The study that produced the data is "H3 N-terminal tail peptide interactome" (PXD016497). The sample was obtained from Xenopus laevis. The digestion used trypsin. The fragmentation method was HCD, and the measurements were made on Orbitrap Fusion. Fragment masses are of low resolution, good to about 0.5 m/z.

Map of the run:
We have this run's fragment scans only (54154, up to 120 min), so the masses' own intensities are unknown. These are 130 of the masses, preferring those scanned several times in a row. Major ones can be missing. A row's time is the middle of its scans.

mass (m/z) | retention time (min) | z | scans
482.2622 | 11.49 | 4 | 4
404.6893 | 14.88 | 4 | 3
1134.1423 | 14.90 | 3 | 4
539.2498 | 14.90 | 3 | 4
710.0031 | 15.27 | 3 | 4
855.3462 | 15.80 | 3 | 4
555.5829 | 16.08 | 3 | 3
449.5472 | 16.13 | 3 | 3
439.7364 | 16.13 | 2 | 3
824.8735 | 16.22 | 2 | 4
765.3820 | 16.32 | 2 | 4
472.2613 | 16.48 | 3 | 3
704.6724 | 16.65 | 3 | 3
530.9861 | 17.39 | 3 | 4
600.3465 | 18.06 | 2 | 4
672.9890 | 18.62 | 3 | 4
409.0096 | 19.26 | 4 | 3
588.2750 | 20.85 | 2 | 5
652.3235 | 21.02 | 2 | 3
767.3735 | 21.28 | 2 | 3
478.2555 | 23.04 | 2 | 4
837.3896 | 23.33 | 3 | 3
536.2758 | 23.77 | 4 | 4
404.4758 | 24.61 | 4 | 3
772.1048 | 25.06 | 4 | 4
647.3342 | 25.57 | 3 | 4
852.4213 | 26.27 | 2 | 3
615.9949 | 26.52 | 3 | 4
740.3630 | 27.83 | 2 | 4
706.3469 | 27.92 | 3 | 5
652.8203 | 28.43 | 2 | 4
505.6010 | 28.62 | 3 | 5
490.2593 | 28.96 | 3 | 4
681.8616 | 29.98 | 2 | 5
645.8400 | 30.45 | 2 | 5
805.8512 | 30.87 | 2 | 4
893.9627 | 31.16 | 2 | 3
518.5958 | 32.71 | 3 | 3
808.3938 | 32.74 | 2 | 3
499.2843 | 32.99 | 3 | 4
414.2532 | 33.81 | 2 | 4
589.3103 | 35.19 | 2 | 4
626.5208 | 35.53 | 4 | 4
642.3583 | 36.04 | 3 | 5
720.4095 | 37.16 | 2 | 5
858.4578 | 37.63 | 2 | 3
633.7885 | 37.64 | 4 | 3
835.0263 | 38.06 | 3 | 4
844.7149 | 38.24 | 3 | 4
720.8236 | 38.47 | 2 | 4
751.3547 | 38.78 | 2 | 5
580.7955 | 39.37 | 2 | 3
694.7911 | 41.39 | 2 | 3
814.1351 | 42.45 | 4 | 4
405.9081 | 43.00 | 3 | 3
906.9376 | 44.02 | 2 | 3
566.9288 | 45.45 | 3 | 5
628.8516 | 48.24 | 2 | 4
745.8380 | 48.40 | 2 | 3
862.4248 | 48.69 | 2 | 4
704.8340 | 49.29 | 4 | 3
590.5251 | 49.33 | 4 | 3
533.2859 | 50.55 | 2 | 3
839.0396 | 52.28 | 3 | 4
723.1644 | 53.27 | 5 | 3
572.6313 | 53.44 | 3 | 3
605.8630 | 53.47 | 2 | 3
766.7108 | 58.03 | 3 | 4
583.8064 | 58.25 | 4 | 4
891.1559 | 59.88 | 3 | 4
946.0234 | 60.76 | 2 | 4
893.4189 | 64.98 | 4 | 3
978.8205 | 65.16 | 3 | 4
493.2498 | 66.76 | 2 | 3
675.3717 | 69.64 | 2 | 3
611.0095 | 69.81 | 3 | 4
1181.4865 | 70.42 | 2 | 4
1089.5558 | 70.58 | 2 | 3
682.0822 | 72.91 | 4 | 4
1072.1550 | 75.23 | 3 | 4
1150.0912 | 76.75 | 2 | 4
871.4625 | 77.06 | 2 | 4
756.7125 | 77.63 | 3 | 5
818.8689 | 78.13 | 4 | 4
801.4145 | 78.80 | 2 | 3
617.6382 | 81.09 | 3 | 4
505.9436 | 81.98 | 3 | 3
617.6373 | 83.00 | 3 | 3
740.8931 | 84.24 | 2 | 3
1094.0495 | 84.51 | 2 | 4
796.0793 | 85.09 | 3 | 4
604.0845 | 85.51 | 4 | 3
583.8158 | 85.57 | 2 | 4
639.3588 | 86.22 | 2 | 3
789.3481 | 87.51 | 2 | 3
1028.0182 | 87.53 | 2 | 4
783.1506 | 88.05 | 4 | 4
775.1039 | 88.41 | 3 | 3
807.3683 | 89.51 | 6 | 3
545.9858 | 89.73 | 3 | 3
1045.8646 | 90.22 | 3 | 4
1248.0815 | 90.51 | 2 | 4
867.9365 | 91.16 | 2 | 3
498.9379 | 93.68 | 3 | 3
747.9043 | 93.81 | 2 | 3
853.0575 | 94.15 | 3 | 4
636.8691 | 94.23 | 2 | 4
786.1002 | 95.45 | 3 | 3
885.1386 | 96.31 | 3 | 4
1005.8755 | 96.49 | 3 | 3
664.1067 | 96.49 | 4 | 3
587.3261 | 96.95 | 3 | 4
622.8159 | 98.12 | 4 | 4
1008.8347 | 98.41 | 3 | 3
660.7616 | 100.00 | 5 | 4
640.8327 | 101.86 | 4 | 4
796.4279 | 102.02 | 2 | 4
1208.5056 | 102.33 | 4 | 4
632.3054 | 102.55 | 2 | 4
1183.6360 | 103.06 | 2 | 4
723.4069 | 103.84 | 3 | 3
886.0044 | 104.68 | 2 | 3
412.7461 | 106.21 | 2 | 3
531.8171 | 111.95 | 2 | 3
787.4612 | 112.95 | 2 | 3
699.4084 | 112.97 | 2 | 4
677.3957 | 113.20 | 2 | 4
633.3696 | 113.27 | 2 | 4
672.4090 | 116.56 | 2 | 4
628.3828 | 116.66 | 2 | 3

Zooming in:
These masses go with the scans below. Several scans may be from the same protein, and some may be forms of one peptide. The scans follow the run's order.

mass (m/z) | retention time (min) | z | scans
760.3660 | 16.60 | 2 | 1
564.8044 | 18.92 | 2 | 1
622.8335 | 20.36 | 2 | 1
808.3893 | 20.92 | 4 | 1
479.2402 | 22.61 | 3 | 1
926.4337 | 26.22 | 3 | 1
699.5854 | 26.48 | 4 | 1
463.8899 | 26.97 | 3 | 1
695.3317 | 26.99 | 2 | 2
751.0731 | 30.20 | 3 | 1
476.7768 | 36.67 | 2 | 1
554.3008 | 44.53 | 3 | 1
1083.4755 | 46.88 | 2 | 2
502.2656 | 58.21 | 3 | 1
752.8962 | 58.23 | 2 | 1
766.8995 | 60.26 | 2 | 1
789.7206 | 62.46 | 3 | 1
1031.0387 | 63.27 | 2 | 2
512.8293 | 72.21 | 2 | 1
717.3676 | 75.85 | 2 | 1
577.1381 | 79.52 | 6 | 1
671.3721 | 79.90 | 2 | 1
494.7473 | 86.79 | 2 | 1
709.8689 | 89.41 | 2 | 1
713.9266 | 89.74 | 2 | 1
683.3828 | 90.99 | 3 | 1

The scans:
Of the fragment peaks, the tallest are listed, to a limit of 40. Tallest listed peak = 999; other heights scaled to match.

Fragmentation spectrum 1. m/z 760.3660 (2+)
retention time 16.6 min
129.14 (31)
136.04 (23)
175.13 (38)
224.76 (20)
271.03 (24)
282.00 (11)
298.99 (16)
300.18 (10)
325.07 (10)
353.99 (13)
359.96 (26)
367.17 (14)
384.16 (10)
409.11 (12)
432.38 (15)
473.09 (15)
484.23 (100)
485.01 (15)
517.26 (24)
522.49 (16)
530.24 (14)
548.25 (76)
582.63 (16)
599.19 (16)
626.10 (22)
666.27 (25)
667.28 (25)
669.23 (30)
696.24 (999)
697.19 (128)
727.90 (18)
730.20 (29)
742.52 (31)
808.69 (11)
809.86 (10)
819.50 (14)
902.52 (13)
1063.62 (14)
Sequence: unidentified

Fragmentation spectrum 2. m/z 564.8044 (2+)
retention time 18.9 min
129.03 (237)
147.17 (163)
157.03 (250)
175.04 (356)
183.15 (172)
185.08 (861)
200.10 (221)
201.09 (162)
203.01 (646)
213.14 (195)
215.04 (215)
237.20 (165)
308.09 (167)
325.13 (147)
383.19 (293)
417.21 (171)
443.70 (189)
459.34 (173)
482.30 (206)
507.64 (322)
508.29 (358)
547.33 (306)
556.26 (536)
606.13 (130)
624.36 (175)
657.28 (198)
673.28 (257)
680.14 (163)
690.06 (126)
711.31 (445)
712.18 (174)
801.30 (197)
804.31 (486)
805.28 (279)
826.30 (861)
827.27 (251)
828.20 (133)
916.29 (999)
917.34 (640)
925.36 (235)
Sequence: VIDQQQIER
Confidence: 0.80
Alternative assignments: another sequence or form, 0.20
From: DNA helicase (XELAEV_18038687mg, A0A974C6N1), if the peptide is right
Assignments: 916.29 y7, 185.08 a2, 917.34 y7 13C, 175.04 y1, 673.28 y5, 157.03 y1-18, 801.30 y6, 213.14 b2, 417.21 y3

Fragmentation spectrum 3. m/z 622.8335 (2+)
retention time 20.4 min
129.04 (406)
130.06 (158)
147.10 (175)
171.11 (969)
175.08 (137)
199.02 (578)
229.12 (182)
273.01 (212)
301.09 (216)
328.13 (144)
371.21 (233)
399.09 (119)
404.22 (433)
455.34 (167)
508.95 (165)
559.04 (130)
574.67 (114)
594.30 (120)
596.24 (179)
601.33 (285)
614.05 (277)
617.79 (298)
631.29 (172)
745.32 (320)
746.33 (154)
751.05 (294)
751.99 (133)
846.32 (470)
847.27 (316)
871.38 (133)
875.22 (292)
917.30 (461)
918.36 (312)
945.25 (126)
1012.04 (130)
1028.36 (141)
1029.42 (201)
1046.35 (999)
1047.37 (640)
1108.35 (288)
Sequence: VVEATNNIASAR
Confidence: 0.99
From: DNA helicase (XELAEV_18038687mg, A0A974C6N1)
Assignments: 1046.35 y10, 171.11 a2, 1047.37 y10 13C, 199.02 b2, 846.32 y8, 917.30 y9, 404.22 y4, 745.32 y7, 847.27 y8 13C, 918.36 y9 13C, 371.21 a4, 1029.42 y10-17, 229.12 y2-17, 596.24 b6-18, 631.29 y6, 746.33 y7 13C, 328.13 b3, 1028.36 y10-18, 175.08 y1, 399.09 b4

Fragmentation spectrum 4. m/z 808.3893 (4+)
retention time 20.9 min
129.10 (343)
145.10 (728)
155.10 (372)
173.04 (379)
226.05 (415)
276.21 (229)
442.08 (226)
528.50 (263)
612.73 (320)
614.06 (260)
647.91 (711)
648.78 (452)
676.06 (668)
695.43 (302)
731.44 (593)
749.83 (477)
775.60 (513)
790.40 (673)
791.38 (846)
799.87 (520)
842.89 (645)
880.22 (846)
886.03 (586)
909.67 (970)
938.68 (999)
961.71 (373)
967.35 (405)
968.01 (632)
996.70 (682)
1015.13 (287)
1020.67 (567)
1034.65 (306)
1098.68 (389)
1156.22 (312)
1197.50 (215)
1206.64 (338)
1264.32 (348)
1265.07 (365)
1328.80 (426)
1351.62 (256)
Sequence: ATASSSAQDTDQHLAEHEGPPLTEQRQPTK
Confidence: 0.90
From: COP9 signalosome subunit 7B L homeolog isoform X1 (cops7b.L, A0A8J0U824)
Assignments: 938.68 y25(3+), 909.67 y16(2+) or y24(3+), 145.10 a2, 647.91 y11(2+), 996.70 y27(3+), 886.03 y23(3+), 1098.68 y19(2+), 173.04 b2, 155.10 b2-18, 1264.32 y22(2+), 129.10 y1-18, 1206.64 y21(2+), 1156.22 y20(2+), 1034.65 y18(2+), 1351.62 y12, 1197.50 y10 or y21-18(2+)

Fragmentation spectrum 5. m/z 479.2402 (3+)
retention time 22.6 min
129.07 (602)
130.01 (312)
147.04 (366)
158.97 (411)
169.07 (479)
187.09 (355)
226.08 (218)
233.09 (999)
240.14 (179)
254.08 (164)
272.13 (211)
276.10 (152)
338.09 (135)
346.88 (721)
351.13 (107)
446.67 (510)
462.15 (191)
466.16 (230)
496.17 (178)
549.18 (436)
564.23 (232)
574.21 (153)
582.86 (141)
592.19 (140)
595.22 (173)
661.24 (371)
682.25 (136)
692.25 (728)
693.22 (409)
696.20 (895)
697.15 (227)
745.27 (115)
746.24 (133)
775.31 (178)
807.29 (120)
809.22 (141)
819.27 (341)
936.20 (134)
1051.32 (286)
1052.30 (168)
Sequence: IGTIDEDPEYRK
Confidence: 0.99
From: UPF3 domain-containing protein (upf3b.L, A0A974H7U5)
Assignments: 692.25 y5, 346.88 y5(2+), 129.07 y1-18, 693.22 y5 13C, 147.04 y1, 1051.32 y8, 466.16 y3, 272.13 b3, 595.22 y4, 1052.30 y8 13C, 254.08 b3-18, 574.21 y9-17(2+) or y9-18(2+), 582.86 y9(2+), 936.20 y7, 807.29 y6, 351.13 y8(3+)

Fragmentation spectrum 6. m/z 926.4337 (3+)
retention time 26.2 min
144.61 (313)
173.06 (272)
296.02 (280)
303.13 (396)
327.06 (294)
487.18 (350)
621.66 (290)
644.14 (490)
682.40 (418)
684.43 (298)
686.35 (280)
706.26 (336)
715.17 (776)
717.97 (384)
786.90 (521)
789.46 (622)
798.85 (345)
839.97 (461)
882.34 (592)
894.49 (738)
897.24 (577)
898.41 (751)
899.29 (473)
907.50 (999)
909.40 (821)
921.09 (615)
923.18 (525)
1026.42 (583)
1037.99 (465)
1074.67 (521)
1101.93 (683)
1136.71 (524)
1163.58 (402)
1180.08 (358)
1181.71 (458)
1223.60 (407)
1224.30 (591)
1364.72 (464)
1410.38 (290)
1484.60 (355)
Sequence: ATASSSAQDTDQHLAEHEGPPLTEQR picked at isotope +1
Confidence: 0.90
From: COP9 signalosome subunit 7B L homeolog isoform X1 (cops7b.L, A0A8J0U824)
Assignments: 1026.42 y9, 897.24 y8, 1136.71 y20(2+), 682.40 y12(2+), 1223.60 y22(2+), 1163.58 y10, 303.13 y2, 1180.08 y21(2+), 1484.60 b15, 621.66 b18-17(3+) or b18-18(3+), 686.35 b8-18, 173.06 b2

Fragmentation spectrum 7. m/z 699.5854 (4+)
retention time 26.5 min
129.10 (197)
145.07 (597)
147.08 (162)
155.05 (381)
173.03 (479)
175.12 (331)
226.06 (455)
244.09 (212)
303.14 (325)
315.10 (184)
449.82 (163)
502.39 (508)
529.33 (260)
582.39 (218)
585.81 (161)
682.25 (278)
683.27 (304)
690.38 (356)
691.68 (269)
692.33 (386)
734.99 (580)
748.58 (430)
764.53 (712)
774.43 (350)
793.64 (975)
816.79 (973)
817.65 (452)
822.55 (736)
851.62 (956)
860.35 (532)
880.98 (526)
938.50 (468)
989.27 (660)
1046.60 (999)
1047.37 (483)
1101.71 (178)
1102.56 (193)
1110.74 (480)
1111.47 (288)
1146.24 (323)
Sequence: ATASSSAQDTDQHLAEREGPPLTEQR
Confidence: 0.99
From: a variant or close relative of COP9 signalosome subunit 7B L homeolog isoform X1 (cops7b.L, A0A8J0U824)
Assignments: 1046.60 y18(2+), 793.64 y21(3+), 816.79 y14(2+), 851.62 y23(3+), 822.55 y22(3+), 764.53 y20(3+), 989.27 y17(2+), 145.07 a2, 880.98 y15(2+), 1110.74 y19(2+), 173.03 b2, 938.50 y16(2+), 226.06 b3-18, 748.58 y13(2+), 155.05 b2-18, 175.12 y1, 303.14 y2, 1146.24 y20(2+), 691.68 y12(2+), 582.39 b12(2+), 244.09 b3, 1101.71 y19-18(2+)

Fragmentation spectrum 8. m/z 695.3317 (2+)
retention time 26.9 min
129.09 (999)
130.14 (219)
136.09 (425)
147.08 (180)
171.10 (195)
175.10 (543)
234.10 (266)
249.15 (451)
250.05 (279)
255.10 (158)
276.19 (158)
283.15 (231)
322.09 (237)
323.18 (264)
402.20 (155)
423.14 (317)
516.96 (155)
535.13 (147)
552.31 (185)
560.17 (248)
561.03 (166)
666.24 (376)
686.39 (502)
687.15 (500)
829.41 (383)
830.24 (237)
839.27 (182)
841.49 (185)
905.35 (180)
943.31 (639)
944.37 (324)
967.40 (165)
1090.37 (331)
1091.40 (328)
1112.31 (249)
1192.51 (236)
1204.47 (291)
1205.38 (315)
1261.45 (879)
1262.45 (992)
Sequence: KGNFNYNEFTR
Confidence: 0.99
From: Cytoplasmic myosin II regulatory light chain (myl12b.L, Q91625)
Assignments: 1261.45 y10, 943.31 y7, 175.10 y1, 686.39 parent-18(2+), 136.09 imm. Y, 829.41 y6, 666.24 y5, 1090.37 y8, 944.37 y7 13C, 423.14 y3, 1204.47 y9, 830.24 y6 13C, 283.15 b3-17, 552.31 y4, 967.40 b8, 276.19 y2, 535.13 y4-17

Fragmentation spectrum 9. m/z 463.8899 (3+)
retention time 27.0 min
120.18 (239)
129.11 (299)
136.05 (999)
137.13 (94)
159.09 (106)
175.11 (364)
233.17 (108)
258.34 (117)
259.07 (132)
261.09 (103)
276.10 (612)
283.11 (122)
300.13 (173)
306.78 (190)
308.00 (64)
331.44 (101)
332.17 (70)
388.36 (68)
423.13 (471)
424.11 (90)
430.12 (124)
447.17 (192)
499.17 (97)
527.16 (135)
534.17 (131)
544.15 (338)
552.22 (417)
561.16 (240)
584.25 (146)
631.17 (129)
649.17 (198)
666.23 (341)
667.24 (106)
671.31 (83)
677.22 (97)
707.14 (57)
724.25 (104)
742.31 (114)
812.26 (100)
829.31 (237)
The same neutral mass as scan 8, at another charge and at about the same time. Shared peaks include that scan's y1, y2, y3, y4, y5 and y6.
Sequence: KGNFNYNEFTR
Confidence: 0.99
From: Cytoplasmic myosin II regulatory light chain (myl12b.L, Q91625)
Assignments: 136.05 imm. Y, 276.10 y2, 423.13 y3, 552.22 y4, 175.11 y1, 666.23 y5, 561.16 b5, 829.31 y6, 447.17 b4, 300.13 b3, 259.07 y2-17, 534.17 y4-18, 631.17 y10(2+), 430.12 b4-17, 283.11 b3-17, 667.24 y5 13C, 724.25 b6, 812.26 y6-17, 424.11 y3 13C, 707.14 b6-17

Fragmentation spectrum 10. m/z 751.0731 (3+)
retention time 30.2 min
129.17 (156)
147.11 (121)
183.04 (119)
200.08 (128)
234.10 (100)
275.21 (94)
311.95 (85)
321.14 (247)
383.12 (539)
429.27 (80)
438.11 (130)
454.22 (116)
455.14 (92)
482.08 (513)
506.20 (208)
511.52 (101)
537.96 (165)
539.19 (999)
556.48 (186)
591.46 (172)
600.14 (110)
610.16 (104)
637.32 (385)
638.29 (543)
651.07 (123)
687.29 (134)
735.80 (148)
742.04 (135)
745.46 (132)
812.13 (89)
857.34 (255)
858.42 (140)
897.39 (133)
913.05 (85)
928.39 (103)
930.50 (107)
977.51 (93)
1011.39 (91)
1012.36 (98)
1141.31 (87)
Sequence: AQVKELEVNVAAAAPDKNQQK
Confidence: 0.99
From: Structural maintenance of chromosomes protein 4 (smc4, P50532)
Assignments: 539.19 b5-17, 857.34 y7, 506.20 b9(2+), 591.46 b11(2+), 858.42 y7 13C, 897.39 b8, 200.08 b2, 147.11 y1, 183.04 b2-17, 928.39 y8, 275.21 y2, 977.51 y18(2+), 1011.39 b9, 913.05 y17(2+), 429.27 y7(2+)

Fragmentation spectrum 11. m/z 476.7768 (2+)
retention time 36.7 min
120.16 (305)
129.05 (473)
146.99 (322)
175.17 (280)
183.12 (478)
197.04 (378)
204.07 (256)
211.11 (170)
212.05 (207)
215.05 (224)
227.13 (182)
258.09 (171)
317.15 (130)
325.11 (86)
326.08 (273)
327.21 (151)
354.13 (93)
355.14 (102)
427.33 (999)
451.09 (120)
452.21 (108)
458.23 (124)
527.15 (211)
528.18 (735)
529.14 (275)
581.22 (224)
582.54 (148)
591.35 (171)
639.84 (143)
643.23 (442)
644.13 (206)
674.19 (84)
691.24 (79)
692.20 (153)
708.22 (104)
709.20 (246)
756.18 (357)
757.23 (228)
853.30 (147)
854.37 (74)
Sequence: VPLDPNIGK
Confidence: 0.99
From: Cytosolic Fe-S cluster assembly factor nubp1-A (nubp1-A, Q3KQF0) (or a close relative)
Assignments: 427.33 y8(2+), 528.18 y5, 129.05 y1-18, 643.23 y6, 197.04 b2, 756.18 y7, 146.99 y1, 529.14 y5 13C, 204.07 y2, 757.23 y7 13C, 644.13 y6 13C, 853.30 y8, 317.15 y3, 854.37 y8 13C

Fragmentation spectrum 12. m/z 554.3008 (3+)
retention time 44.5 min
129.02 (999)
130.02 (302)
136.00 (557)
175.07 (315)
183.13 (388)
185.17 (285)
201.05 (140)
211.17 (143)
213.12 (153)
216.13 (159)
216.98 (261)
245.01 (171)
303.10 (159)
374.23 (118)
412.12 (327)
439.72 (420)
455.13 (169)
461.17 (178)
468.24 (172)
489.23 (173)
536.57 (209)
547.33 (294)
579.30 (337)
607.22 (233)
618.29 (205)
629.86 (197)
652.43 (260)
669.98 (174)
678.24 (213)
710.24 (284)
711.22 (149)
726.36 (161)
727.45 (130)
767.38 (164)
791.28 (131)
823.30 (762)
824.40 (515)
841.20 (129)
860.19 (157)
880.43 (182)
Sequence: KYAALYQPFFEKR
Confidence: 0.99
From: Nucleosome assembly protein 1-like 1-B (nap1l1-b, Q7ZY81)
Assignments: 823.30 y6, 136.00 imm. Y, 824.40 y6 13C, 579.30 y4, 412.12 y6(2+), 175.07 y1, 547.33 b5, 710.24 b6, 468.24 b8(2+), 767.38 y12(2+), 726.36 y5, 303.10 y2, 711.22 b6 13C

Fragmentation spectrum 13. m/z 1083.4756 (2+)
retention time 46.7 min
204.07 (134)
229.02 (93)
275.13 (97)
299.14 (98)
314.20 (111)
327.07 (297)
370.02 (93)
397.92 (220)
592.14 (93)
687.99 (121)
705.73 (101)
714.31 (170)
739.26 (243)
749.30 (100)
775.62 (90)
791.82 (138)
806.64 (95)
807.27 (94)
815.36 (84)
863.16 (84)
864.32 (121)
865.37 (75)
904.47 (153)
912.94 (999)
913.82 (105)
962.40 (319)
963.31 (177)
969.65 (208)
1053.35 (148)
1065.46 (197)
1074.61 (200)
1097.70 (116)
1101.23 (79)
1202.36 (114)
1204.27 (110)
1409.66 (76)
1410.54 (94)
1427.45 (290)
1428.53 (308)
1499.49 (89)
Sequence: (+42.01)-ADIPDNAPQHCPGTDSTEAGK
Confidence: 0.99
From: Cytosolic Fe-S cluster assembly factor nubp1-A (nubp1-A, Q3KQF0)
Assignments: 912.94 y18(2+), 962.40 y10, 1428.53 y14 13C, 1427.45 y14, 739.26 b7, 969.65 y19(2+), 1074.61 parent-18(2+), 1065.46 y11, 963.31 y10 13C, 714.31 y14(2+), 204.07 y2, 864.32 y17(2+), 1202.36 y12, 314.20 a3, 1204.27 b11, 275.13 y3, 1410.54 y14-17, 807.27 y16(2+), 592.14 y6, 229.02 b2, 1101.23 b10, 1409.66 y14-18

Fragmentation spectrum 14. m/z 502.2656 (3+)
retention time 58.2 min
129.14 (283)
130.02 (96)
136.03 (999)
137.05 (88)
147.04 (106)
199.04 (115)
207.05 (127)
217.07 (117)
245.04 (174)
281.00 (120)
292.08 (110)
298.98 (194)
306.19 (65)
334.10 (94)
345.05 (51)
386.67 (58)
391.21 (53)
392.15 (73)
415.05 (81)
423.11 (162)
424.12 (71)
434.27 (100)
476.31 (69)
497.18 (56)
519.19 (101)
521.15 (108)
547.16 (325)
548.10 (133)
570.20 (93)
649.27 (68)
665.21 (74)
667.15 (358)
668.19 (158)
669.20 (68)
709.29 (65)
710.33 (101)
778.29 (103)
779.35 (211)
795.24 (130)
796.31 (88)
Against scan 12, the neutral mass is about 156.11 Da lighter. The peaks in common include scan 12's b5 and b6. Moved by the same mass, divided by the ion's charge: that scan's y2 to 147.04 (y1 here), y4 to 423.11 (y3 here), y5 to 570.20 (y4 here), y6 to 667.15 (y5 here), y6(2+) to 334.10 (y5(2+) here).
Sequence: KYAALYQPFFEK
Confidence: 0.99
From: Nucleosome assembly protein 1-like 1-B (nap1l1-b, Q7ZY81)
Assignments: 136.03 imm. Y, 667.15 y5, 547.16 b5, 423.11 y3, 668.19 y5 13C, 548.10 b5 13C, 795.24 y6, 292.08 b2, 147.04 y1, 778.29 y6-17, 710.33 b6, 434.27 b4, 334.10 y5(2+), 570.20 y4, 649.27 y5-18, 345.05 b3-18

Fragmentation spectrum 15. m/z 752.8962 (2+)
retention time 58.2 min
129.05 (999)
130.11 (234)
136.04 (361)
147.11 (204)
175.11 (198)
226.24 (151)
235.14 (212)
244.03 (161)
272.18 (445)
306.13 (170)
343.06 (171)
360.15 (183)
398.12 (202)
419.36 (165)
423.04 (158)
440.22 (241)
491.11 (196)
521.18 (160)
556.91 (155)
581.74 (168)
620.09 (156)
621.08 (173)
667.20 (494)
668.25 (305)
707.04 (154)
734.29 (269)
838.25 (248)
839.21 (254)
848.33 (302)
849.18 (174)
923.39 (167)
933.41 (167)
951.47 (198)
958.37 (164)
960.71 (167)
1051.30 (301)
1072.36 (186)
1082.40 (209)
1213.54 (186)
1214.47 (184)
The same neutral mass as scan 14, in a different charge state and at about the same time. The peaks in common include that scan's y1, y3 and y5.
Sequence: KYAALYQPFFEK
Confidence: 0.99
From: Nucleosome assembly protein 1-like 1-B (nap1l1-b, Q7ZY81)
Assignments: 129.05 y1-18, 667.20 y5, 136.04 imm. Y, 838.25 b7, 1082.40 b9, 147.11 y1, 398.12 y6(2+), 1213.54 y10, 958.37 y7, 423.04 y3

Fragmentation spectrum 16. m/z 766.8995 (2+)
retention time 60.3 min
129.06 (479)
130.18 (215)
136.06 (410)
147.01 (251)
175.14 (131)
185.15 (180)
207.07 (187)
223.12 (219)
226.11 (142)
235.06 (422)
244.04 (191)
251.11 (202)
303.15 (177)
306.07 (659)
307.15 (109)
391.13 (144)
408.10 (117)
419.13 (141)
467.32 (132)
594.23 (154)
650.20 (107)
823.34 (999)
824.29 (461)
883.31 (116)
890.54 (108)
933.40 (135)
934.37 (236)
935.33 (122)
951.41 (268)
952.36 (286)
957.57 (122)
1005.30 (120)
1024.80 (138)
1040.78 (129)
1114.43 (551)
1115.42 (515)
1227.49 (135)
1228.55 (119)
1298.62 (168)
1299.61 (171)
Relative to scan 12, this peptide measures about 128.10 Da lighter. Shared peaks include that scan's y1, y2 and y6. Shifted by that mass: scan 12's b5 to 419.13 (b4 here).
Sequence: YAALYQPFFEKR
Confidence: 0.99
From: Nucleosome assembly protein 1-like 1-B (nap1l1-b, Q7ZY81)
Assignments: 823.34 y6, 306.07 b3, 1114.43 y8, 824.29 y6 13C, 235.06 b2, 951.41 y7, 934.37 y7-17, 207.07 a2, 303.15 y2, 1299.61 y10 13C, 1298.62 y10, 391.13 a4, 419.13 b4, 1227.49 y9, 933.40 y7-18, 467.32 y7-18(2+), 175.14 y1, 935.33 y7-17 13C, 1228.55 y9 13C

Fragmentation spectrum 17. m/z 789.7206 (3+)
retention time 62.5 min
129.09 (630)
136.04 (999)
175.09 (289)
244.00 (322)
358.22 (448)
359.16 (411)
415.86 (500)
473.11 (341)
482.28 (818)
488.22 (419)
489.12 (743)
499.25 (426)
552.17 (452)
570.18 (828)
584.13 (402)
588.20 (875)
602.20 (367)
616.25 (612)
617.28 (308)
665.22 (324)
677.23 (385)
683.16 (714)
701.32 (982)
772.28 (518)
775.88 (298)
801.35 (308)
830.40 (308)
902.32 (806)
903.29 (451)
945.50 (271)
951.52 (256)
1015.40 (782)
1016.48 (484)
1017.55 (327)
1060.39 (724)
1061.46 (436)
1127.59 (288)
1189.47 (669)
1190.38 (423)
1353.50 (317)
Sequence: LGLMRDDTIYEDDDVKEAIR
Confidence: 0.99
From: Cytochrome b-c1 complex subunit 7 (uqcrb.S, Q66L10)
Assignments: 136.04 imm. Y, 902.32 b8, 1015.40 b9, 489.12 y12(3+), 1060.39 y9, 1189.47 y10, 616.25 y5, 415.86 y7(2+), 1016.48 b9 13C, 903.29 b8 13C, 358.22 y6(2+), 1061.46 y9 13C, 1190.38 y10 13C, 488.22 y4, 359.16 y3, 677.23 y11(2+), 473.11 y8(2+), 617.28 y5 13C, 801.35 b7, 830.40 y7, 175.09 y1, 1127.59 y19(2+), 945.50 y8

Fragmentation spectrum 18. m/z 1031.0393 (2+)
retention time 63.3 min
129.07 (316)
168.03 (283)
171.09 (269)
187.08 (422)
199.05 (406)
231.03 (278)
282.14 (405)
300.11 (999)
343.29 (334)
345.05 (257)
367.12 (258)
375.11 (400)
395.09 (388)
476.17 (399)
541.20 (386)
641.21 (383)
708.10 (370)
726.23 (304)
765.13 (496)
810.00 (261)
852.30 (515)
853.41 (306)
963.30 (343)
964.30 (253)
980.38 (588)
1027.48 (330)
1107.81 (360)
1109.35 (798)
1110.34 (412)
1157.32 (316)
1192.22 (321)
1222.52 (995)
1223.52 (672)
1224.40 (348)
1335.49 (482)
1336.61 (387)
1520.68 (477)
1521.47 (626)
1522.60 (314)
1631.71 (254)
Sequence: VVTLQGQIIEQSGTMTGGGGK
Confidence: 0.99
From: Structural maintenance of chromosomes protein 4 (smc4, P50532)
Assignments: 300.11 b3, 1222.52 y13, 1109.35 y12, 1223.52 y13 13C, 980.38 y11, 852.30 y10, 765.13 y9, 1335.49 y14, 1520.68 y16, 1110.34 y12 13C, 199.05 b2, 282.14 b3-18, 375.11 y5, 476.17 y6, 395.09 b4-18, 1336.61 y14 13C, 541.20 b5, 708.10 y8, 129.07 y1-18, 853.41 y10 13C, 726.23 b7, 171.09 a2, 1631.71 y17-17

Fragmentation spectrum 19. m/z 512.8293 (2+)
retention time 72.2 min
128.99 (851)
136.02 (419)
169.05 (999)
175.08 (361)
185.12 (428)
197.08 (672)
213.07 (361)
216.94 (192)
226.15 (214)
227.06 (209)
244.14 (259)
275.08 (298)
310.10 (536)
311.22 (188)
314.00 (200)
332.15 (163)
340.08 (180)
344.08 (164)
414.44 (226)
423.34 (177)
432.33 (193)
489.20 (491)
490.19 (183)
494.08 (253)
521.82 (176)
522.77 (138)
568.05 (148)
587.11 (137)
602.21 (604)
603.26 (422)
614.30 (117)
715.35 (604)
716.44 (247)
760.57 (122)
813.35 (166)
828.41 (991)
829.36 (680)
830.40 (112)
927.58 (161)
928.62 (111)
Sequence: VPLLQVISR
Confidence: 0.30
Alternative assignments: VPLIQVISR, 0.30; another sequence or form, 0.40
I/L variants: identical fragment masses.
From: Ubiquitin-protein ligase E3C (XELAEV_18030683mg, A0A974CLA4), if the peptide is right
Assignments (best match): 169.05 a2, 828.41 y7, 829.36 y7 13C, 197.08 b2, 602.21 y5, 715.35 y6, 310.10 b3, 175.08 y1, 244.14 y2-18, 716.44 y6 13C, 423.34 b4

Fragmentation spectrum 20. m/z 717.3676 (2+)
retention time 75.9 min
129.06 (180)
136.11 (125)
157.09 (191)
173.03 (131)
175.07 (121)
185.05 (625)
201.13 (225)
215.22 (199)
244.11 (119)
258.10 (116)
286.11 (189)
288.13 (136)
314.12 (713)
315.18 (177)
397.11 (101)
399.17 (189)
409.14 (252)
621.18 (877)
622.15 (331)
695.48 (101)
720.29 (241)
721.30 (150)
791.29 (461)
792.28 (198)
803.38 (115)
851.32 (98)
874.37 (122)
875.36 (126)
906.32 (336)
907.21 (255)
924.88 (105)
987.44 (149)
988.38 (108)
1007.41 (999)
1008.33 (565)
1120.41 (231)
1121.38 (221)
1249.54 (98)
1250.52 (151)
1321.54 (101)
Sequence: IAEITDAVPDFSR
Confidence: 0.99
From: Uncharacterized protein (fam98a.L, A0A974C7N3)
Assignments: 1007.41 y9, 621.18 y5, 314.12 b3, 185.05 b2, 1008.33 y9 13C, 791.29 y7, 906.32 y8, 622.15 y5 13C, 409.14 y3 or b4-18, 720.29 y6, 1120.41 y10, 792.28 y7 13C, 157.09 a2, 399.17 a4, 286.11 a3, 175.07 y1, 244.11 y2-18, 1249.54 y11

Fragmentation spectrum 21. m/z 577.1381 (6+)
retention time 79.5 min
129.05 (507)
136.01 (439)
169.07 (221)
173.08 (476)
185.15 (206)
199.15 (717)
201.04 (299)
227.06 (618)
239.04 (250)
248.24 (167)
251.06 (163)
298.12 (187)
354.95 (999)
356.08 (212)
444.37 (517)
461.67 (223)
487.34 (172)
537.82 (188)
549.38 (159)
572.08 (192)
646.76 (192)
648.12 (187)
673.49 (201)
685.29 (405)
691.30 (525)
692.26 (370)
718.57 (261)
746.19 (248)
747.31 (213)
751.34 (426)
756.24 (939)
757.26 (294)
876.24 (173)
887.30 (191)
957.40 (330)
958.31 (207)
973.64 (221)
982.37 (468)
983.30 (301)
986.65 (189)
Sequence: unidentified

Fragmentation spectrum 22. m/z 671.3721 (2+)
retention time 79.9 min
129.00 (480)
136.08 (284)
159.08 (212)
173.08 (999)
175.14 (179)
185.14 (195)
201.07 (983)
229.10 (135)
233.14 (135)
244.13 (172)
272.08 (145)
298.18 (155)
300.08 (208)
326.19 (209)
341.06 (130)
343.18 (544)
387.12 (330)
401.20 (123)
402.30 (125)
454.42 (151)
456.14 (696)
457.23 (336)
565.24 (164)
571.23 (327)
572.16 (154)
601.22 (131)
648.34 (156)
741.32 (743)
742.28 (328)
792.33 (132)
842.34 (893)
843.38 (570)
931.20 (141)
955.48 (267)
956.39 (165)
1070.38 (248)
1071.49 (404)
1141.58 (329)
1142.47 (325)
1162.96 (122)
Sequence: SLADLTAVDIPAR
Confidence: 0.99
From: NADH dehydrogenase [ubiquinone] iron-sulfur protein 3, mitochondrial (XELAEV_18021938mg, A0A974D1D5)
Assignments: 173.08 a2, 201.07 b2, 842.34 y8, 741.32 y7, 456.14 y4, 843.38 y8 13C, 343.18 y3, 387.12 b4, 1141.58 y11, 742.28 y7 13C, 571.23 y5, 955.48 y9, 1070.38 y10, 326.19 y3-17, 175.14 y1, 244.13 a3, 956.39 y9 13C, 572.16 y5 13C, 272.08 b3, 229.10 y2-17, 601.22 b6

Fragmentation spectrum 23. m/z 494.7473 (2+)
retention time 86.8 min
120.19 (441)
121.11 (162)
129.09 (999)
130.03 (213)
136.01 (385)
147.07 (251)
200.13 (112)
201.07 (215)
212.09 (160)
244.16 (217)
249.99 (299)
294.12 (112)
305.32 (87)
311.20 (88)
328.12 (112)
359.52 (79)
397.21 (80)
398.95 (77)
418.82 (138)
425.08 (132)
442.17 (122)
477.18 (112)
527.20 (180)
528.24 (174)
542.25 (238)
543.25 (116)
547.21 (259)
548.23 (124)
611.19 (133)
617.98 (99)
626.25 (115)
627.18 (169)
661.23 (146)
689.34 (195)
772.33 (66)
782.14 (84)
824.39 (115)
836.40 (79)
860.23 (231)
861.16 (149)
Sequence: KAQNPAECK
Confidence: 0.99
From: Nucleosome assembly protein 1-like 1-B (nap1l1-b, Q7ZY81)
Assignments: 129.09 y1-18, 249.99 y2, 547.21 y5, 147.07 y1, 860.23 y8, 861.16 y8 13C, 661.23 y6, 425.08 b4-17, 548.23 y5 13C, 442.17 b4, 824.39 b8-18, 328.12 b3, 200.13 b2, 311.20 b3-17, 772.33 y7-17

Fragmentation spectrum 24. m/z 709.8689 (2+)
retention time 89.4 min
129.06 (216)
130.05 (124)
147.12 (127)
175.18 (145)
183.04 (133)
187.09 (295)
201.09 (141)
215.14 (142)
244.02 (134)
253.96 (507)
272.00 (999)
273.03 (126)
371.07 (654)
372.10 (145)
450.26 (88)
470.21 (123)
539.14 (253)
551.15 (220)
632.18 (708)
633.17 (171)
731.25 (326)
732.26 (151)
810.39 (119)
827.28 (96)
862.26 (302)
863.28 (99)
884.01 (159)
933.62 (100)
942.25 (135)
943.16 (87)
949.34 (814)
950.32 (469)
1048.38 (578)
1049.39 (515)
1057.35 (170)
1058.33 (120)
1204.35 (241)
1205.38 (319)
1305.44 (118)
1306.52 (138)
Sequence: (+42.01)-ASAVVSMVPTTASR
Confidence: 0.99
From: G kinase-anchoring protein 1-A (gkap1-a, Q6GNQ4)
Assignments: 272.00 b3, 949.34 y9, 632.18 y6, 371.07 b4, 1048.38 y10, 253.96 b3-18, 950.32 y9 13C, 731.25 y7, 862.26 y8, 539.14 b6-18, 633.17 y6 13C, 732.26 y7 13C, 175.18 y1, 372.10 b4 13C, 201.09 b2, 244.02 a3 or y2-18, 183.04 b2-18, 470.21 b5, 1305.44 y13, 863.28 y8 13C

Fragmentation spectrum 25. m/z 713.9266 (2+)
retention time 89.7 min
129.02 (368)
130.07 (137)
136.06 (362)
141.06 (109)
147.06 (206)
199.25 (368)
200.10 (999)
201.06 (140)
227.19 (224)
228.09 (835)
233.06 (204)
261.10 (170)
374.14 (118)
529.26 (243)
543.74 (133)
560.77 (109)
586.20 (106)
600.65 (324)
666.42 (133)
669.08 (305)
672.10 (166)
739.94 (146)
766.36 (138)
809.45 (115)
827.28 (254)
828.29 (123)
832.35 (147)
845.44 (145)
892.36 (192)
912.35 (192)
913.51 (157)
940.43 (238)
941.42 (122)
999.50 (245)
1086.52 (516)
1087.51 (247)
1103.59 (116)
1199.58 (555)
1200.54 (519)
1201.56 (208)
Sequence: NILSSFVHLGVLK
Confidence: 0.99
From: Dihydroxyacetone phosphate acyltransferase (gnpat.S, A0A8J0VC43)
Assignments: 200.10 a2, 228.09 b2, 1199.58 y11, 1200.54 y11 13C, 1086.52 y10, 129.02 y1-18, 600.65 y11(2+), 1087.51 y10 13C, 999.50 y9, 529.26 y5, 147.06 y1, 912.35 y8, 543.74 y10(2+), 666.42 y6

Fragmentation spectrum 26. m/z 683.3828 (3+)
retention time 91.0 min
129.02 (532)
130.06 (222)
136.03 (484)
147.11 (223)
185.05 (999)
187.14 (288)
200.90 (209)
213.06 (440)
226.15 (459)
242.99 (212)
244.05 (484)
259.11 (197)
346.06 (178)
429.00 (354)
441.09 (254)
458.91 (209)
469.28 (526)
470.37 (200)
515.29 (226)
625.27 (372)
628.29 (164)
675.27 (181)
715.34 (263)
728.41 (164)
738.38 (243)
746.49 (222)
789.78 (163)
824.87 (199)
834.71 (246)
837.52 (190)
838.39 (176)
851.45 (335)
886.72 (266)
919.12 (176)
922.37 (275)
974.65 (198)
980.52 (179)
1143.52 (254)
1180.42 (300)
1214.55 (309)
Sequence: VLEESLYAYELLGVPKPK
Confidence: 0.99
From: Dihydroxyacetone phosphate acyltransferase (gnpat.S, A0A8J0VC43)
Assignments: 185.05 a2, 129.02 y1-18, 469.28 y4, 136.03 imm. Y, 244.05 y2, 226.15 y2-18, 213.06 b2, 625.27 y6, 851.45 y8, 1214.55 y11, 1143.52 y10, 738.38 y7, 147.11 y1, 470.37 y4 13C, 980.52 y9

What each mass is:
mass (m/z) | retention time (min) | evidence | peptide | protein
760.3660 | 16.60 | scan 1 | no label | -
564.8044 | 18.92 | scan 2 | VIDQQQIER (uncertain) | DNA helicase (A0A974C6N1), if the peptide is right
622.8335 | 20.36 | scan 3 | VVEATNNIASAR | DNA helicase (A0A974C6N1)
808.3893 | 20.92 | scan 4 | ATASSSAQDTDQHLAEHEGPPLTEQRQPTK | cops7b.L
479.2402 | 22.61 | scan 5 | IGTIDEDPEYRK | upf3b.L
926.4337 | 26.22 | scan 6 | ATASSSAQDTDQHLAEHEGPPLTEQR picked at isotope +1 | cops7b.L
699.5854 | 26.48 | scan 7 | ATASSSAQDTDQHLAEREGPPLTEQR | a variant or close relative of cops7b.L
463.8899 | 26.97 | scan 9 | KGNFNYNEFTR | myl12b.L
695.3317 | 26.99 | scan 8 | KGNFNYNEFTR | myl12b.L
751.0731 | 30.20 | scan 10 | AQVKELEVNVAAAAPDKNQQK | smc4
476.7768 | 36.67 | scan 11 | VPLDPNIGK | nubp1-A (or a close relative)
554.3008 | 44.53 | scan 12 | KYAALYQPFFEKR | nap1l1-b
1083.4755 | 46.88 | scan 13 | (+42.01)-ADIPDNAPQHCPGTDSTEAGK | nubp1-A
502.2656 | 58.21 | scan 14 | KYAALYQPFFEK | nap1l1-b
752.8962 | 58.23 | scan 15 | KYAALYQPFFEK | nap1l1-b
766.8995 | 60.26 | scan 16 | YAALYQPFFEKR | nap1l1-b
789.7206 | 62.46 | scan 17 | LGLMRDDTIYEDDDVKEAIR | uqcrb.S
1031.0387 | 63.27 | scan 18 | VVTLQGQIIEQSGTMTGGGGK | smc4
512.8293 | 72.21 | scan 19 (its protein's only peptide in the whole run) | VPLLQVISR (only a guess) | Ubiquitin-protein ligase E3C (A0A974CLA4), if the peptide is right (rests on one peptide)
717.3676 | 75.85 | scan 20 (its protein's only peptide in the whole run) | IAEITDAVPDFSR | fam98a.L (rests on one peptide)
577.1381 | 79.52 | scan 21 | no label | -
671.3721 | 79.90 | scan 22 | SLADLTAVDIPAR | NADH dehydrogenase [ubiquinone] iron-sulfur protein 3, mitochondrial (A0A974D1D5)
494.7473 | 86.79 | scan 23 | KAQNPAECK | nap1l1-b
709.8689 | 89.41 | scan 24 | (+42.01)-ASAVVSMVPTTASR | gkap1-a
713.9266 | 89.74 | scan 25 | NILSSFVHLGVLK | gnpat.S
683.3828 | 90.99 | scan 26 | VLEESLYAYELLGVPKPK | gnpat.S

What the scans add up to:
- Scans 4, 6 and 7: 3 peptides of COP9 signalosome subunit 7B L homeolog isoform X1 (cops7b.L, A0A8J0U824) or of its close relatives.
- Scans 10 and 18: 2 peptides of Structural maintenance of chromosomes protein 4 (smc4, P50532). These scans cover residues 731-751 and 831-851 of its 1290 residues.
- Scans 11 and 13: 2 peptides of Cytosolic Fe-S cluster assembly factor nubp1-A (nubp1-A, Q3KQF0). These scans cover residues 2-22 and 271-279 of its 315 residues. 1 of the peptides could also come from a close relative.
- Scans 12, 14, 15, 16 and 23: 4 peptides of Nucleosome assembly protein 1-like 1-B (nap1l1-b, Q7ZY81). These scans cover residues 106-118 and 383-391 of its 393 residues.
- Scans 25 and 26: 2 peptides of Dihydroxyacetone phosphate acyltransferase (gnpat.S, A0A8J0VC43). These scans cover residues 274-291 and 618-630 of its 668 residues.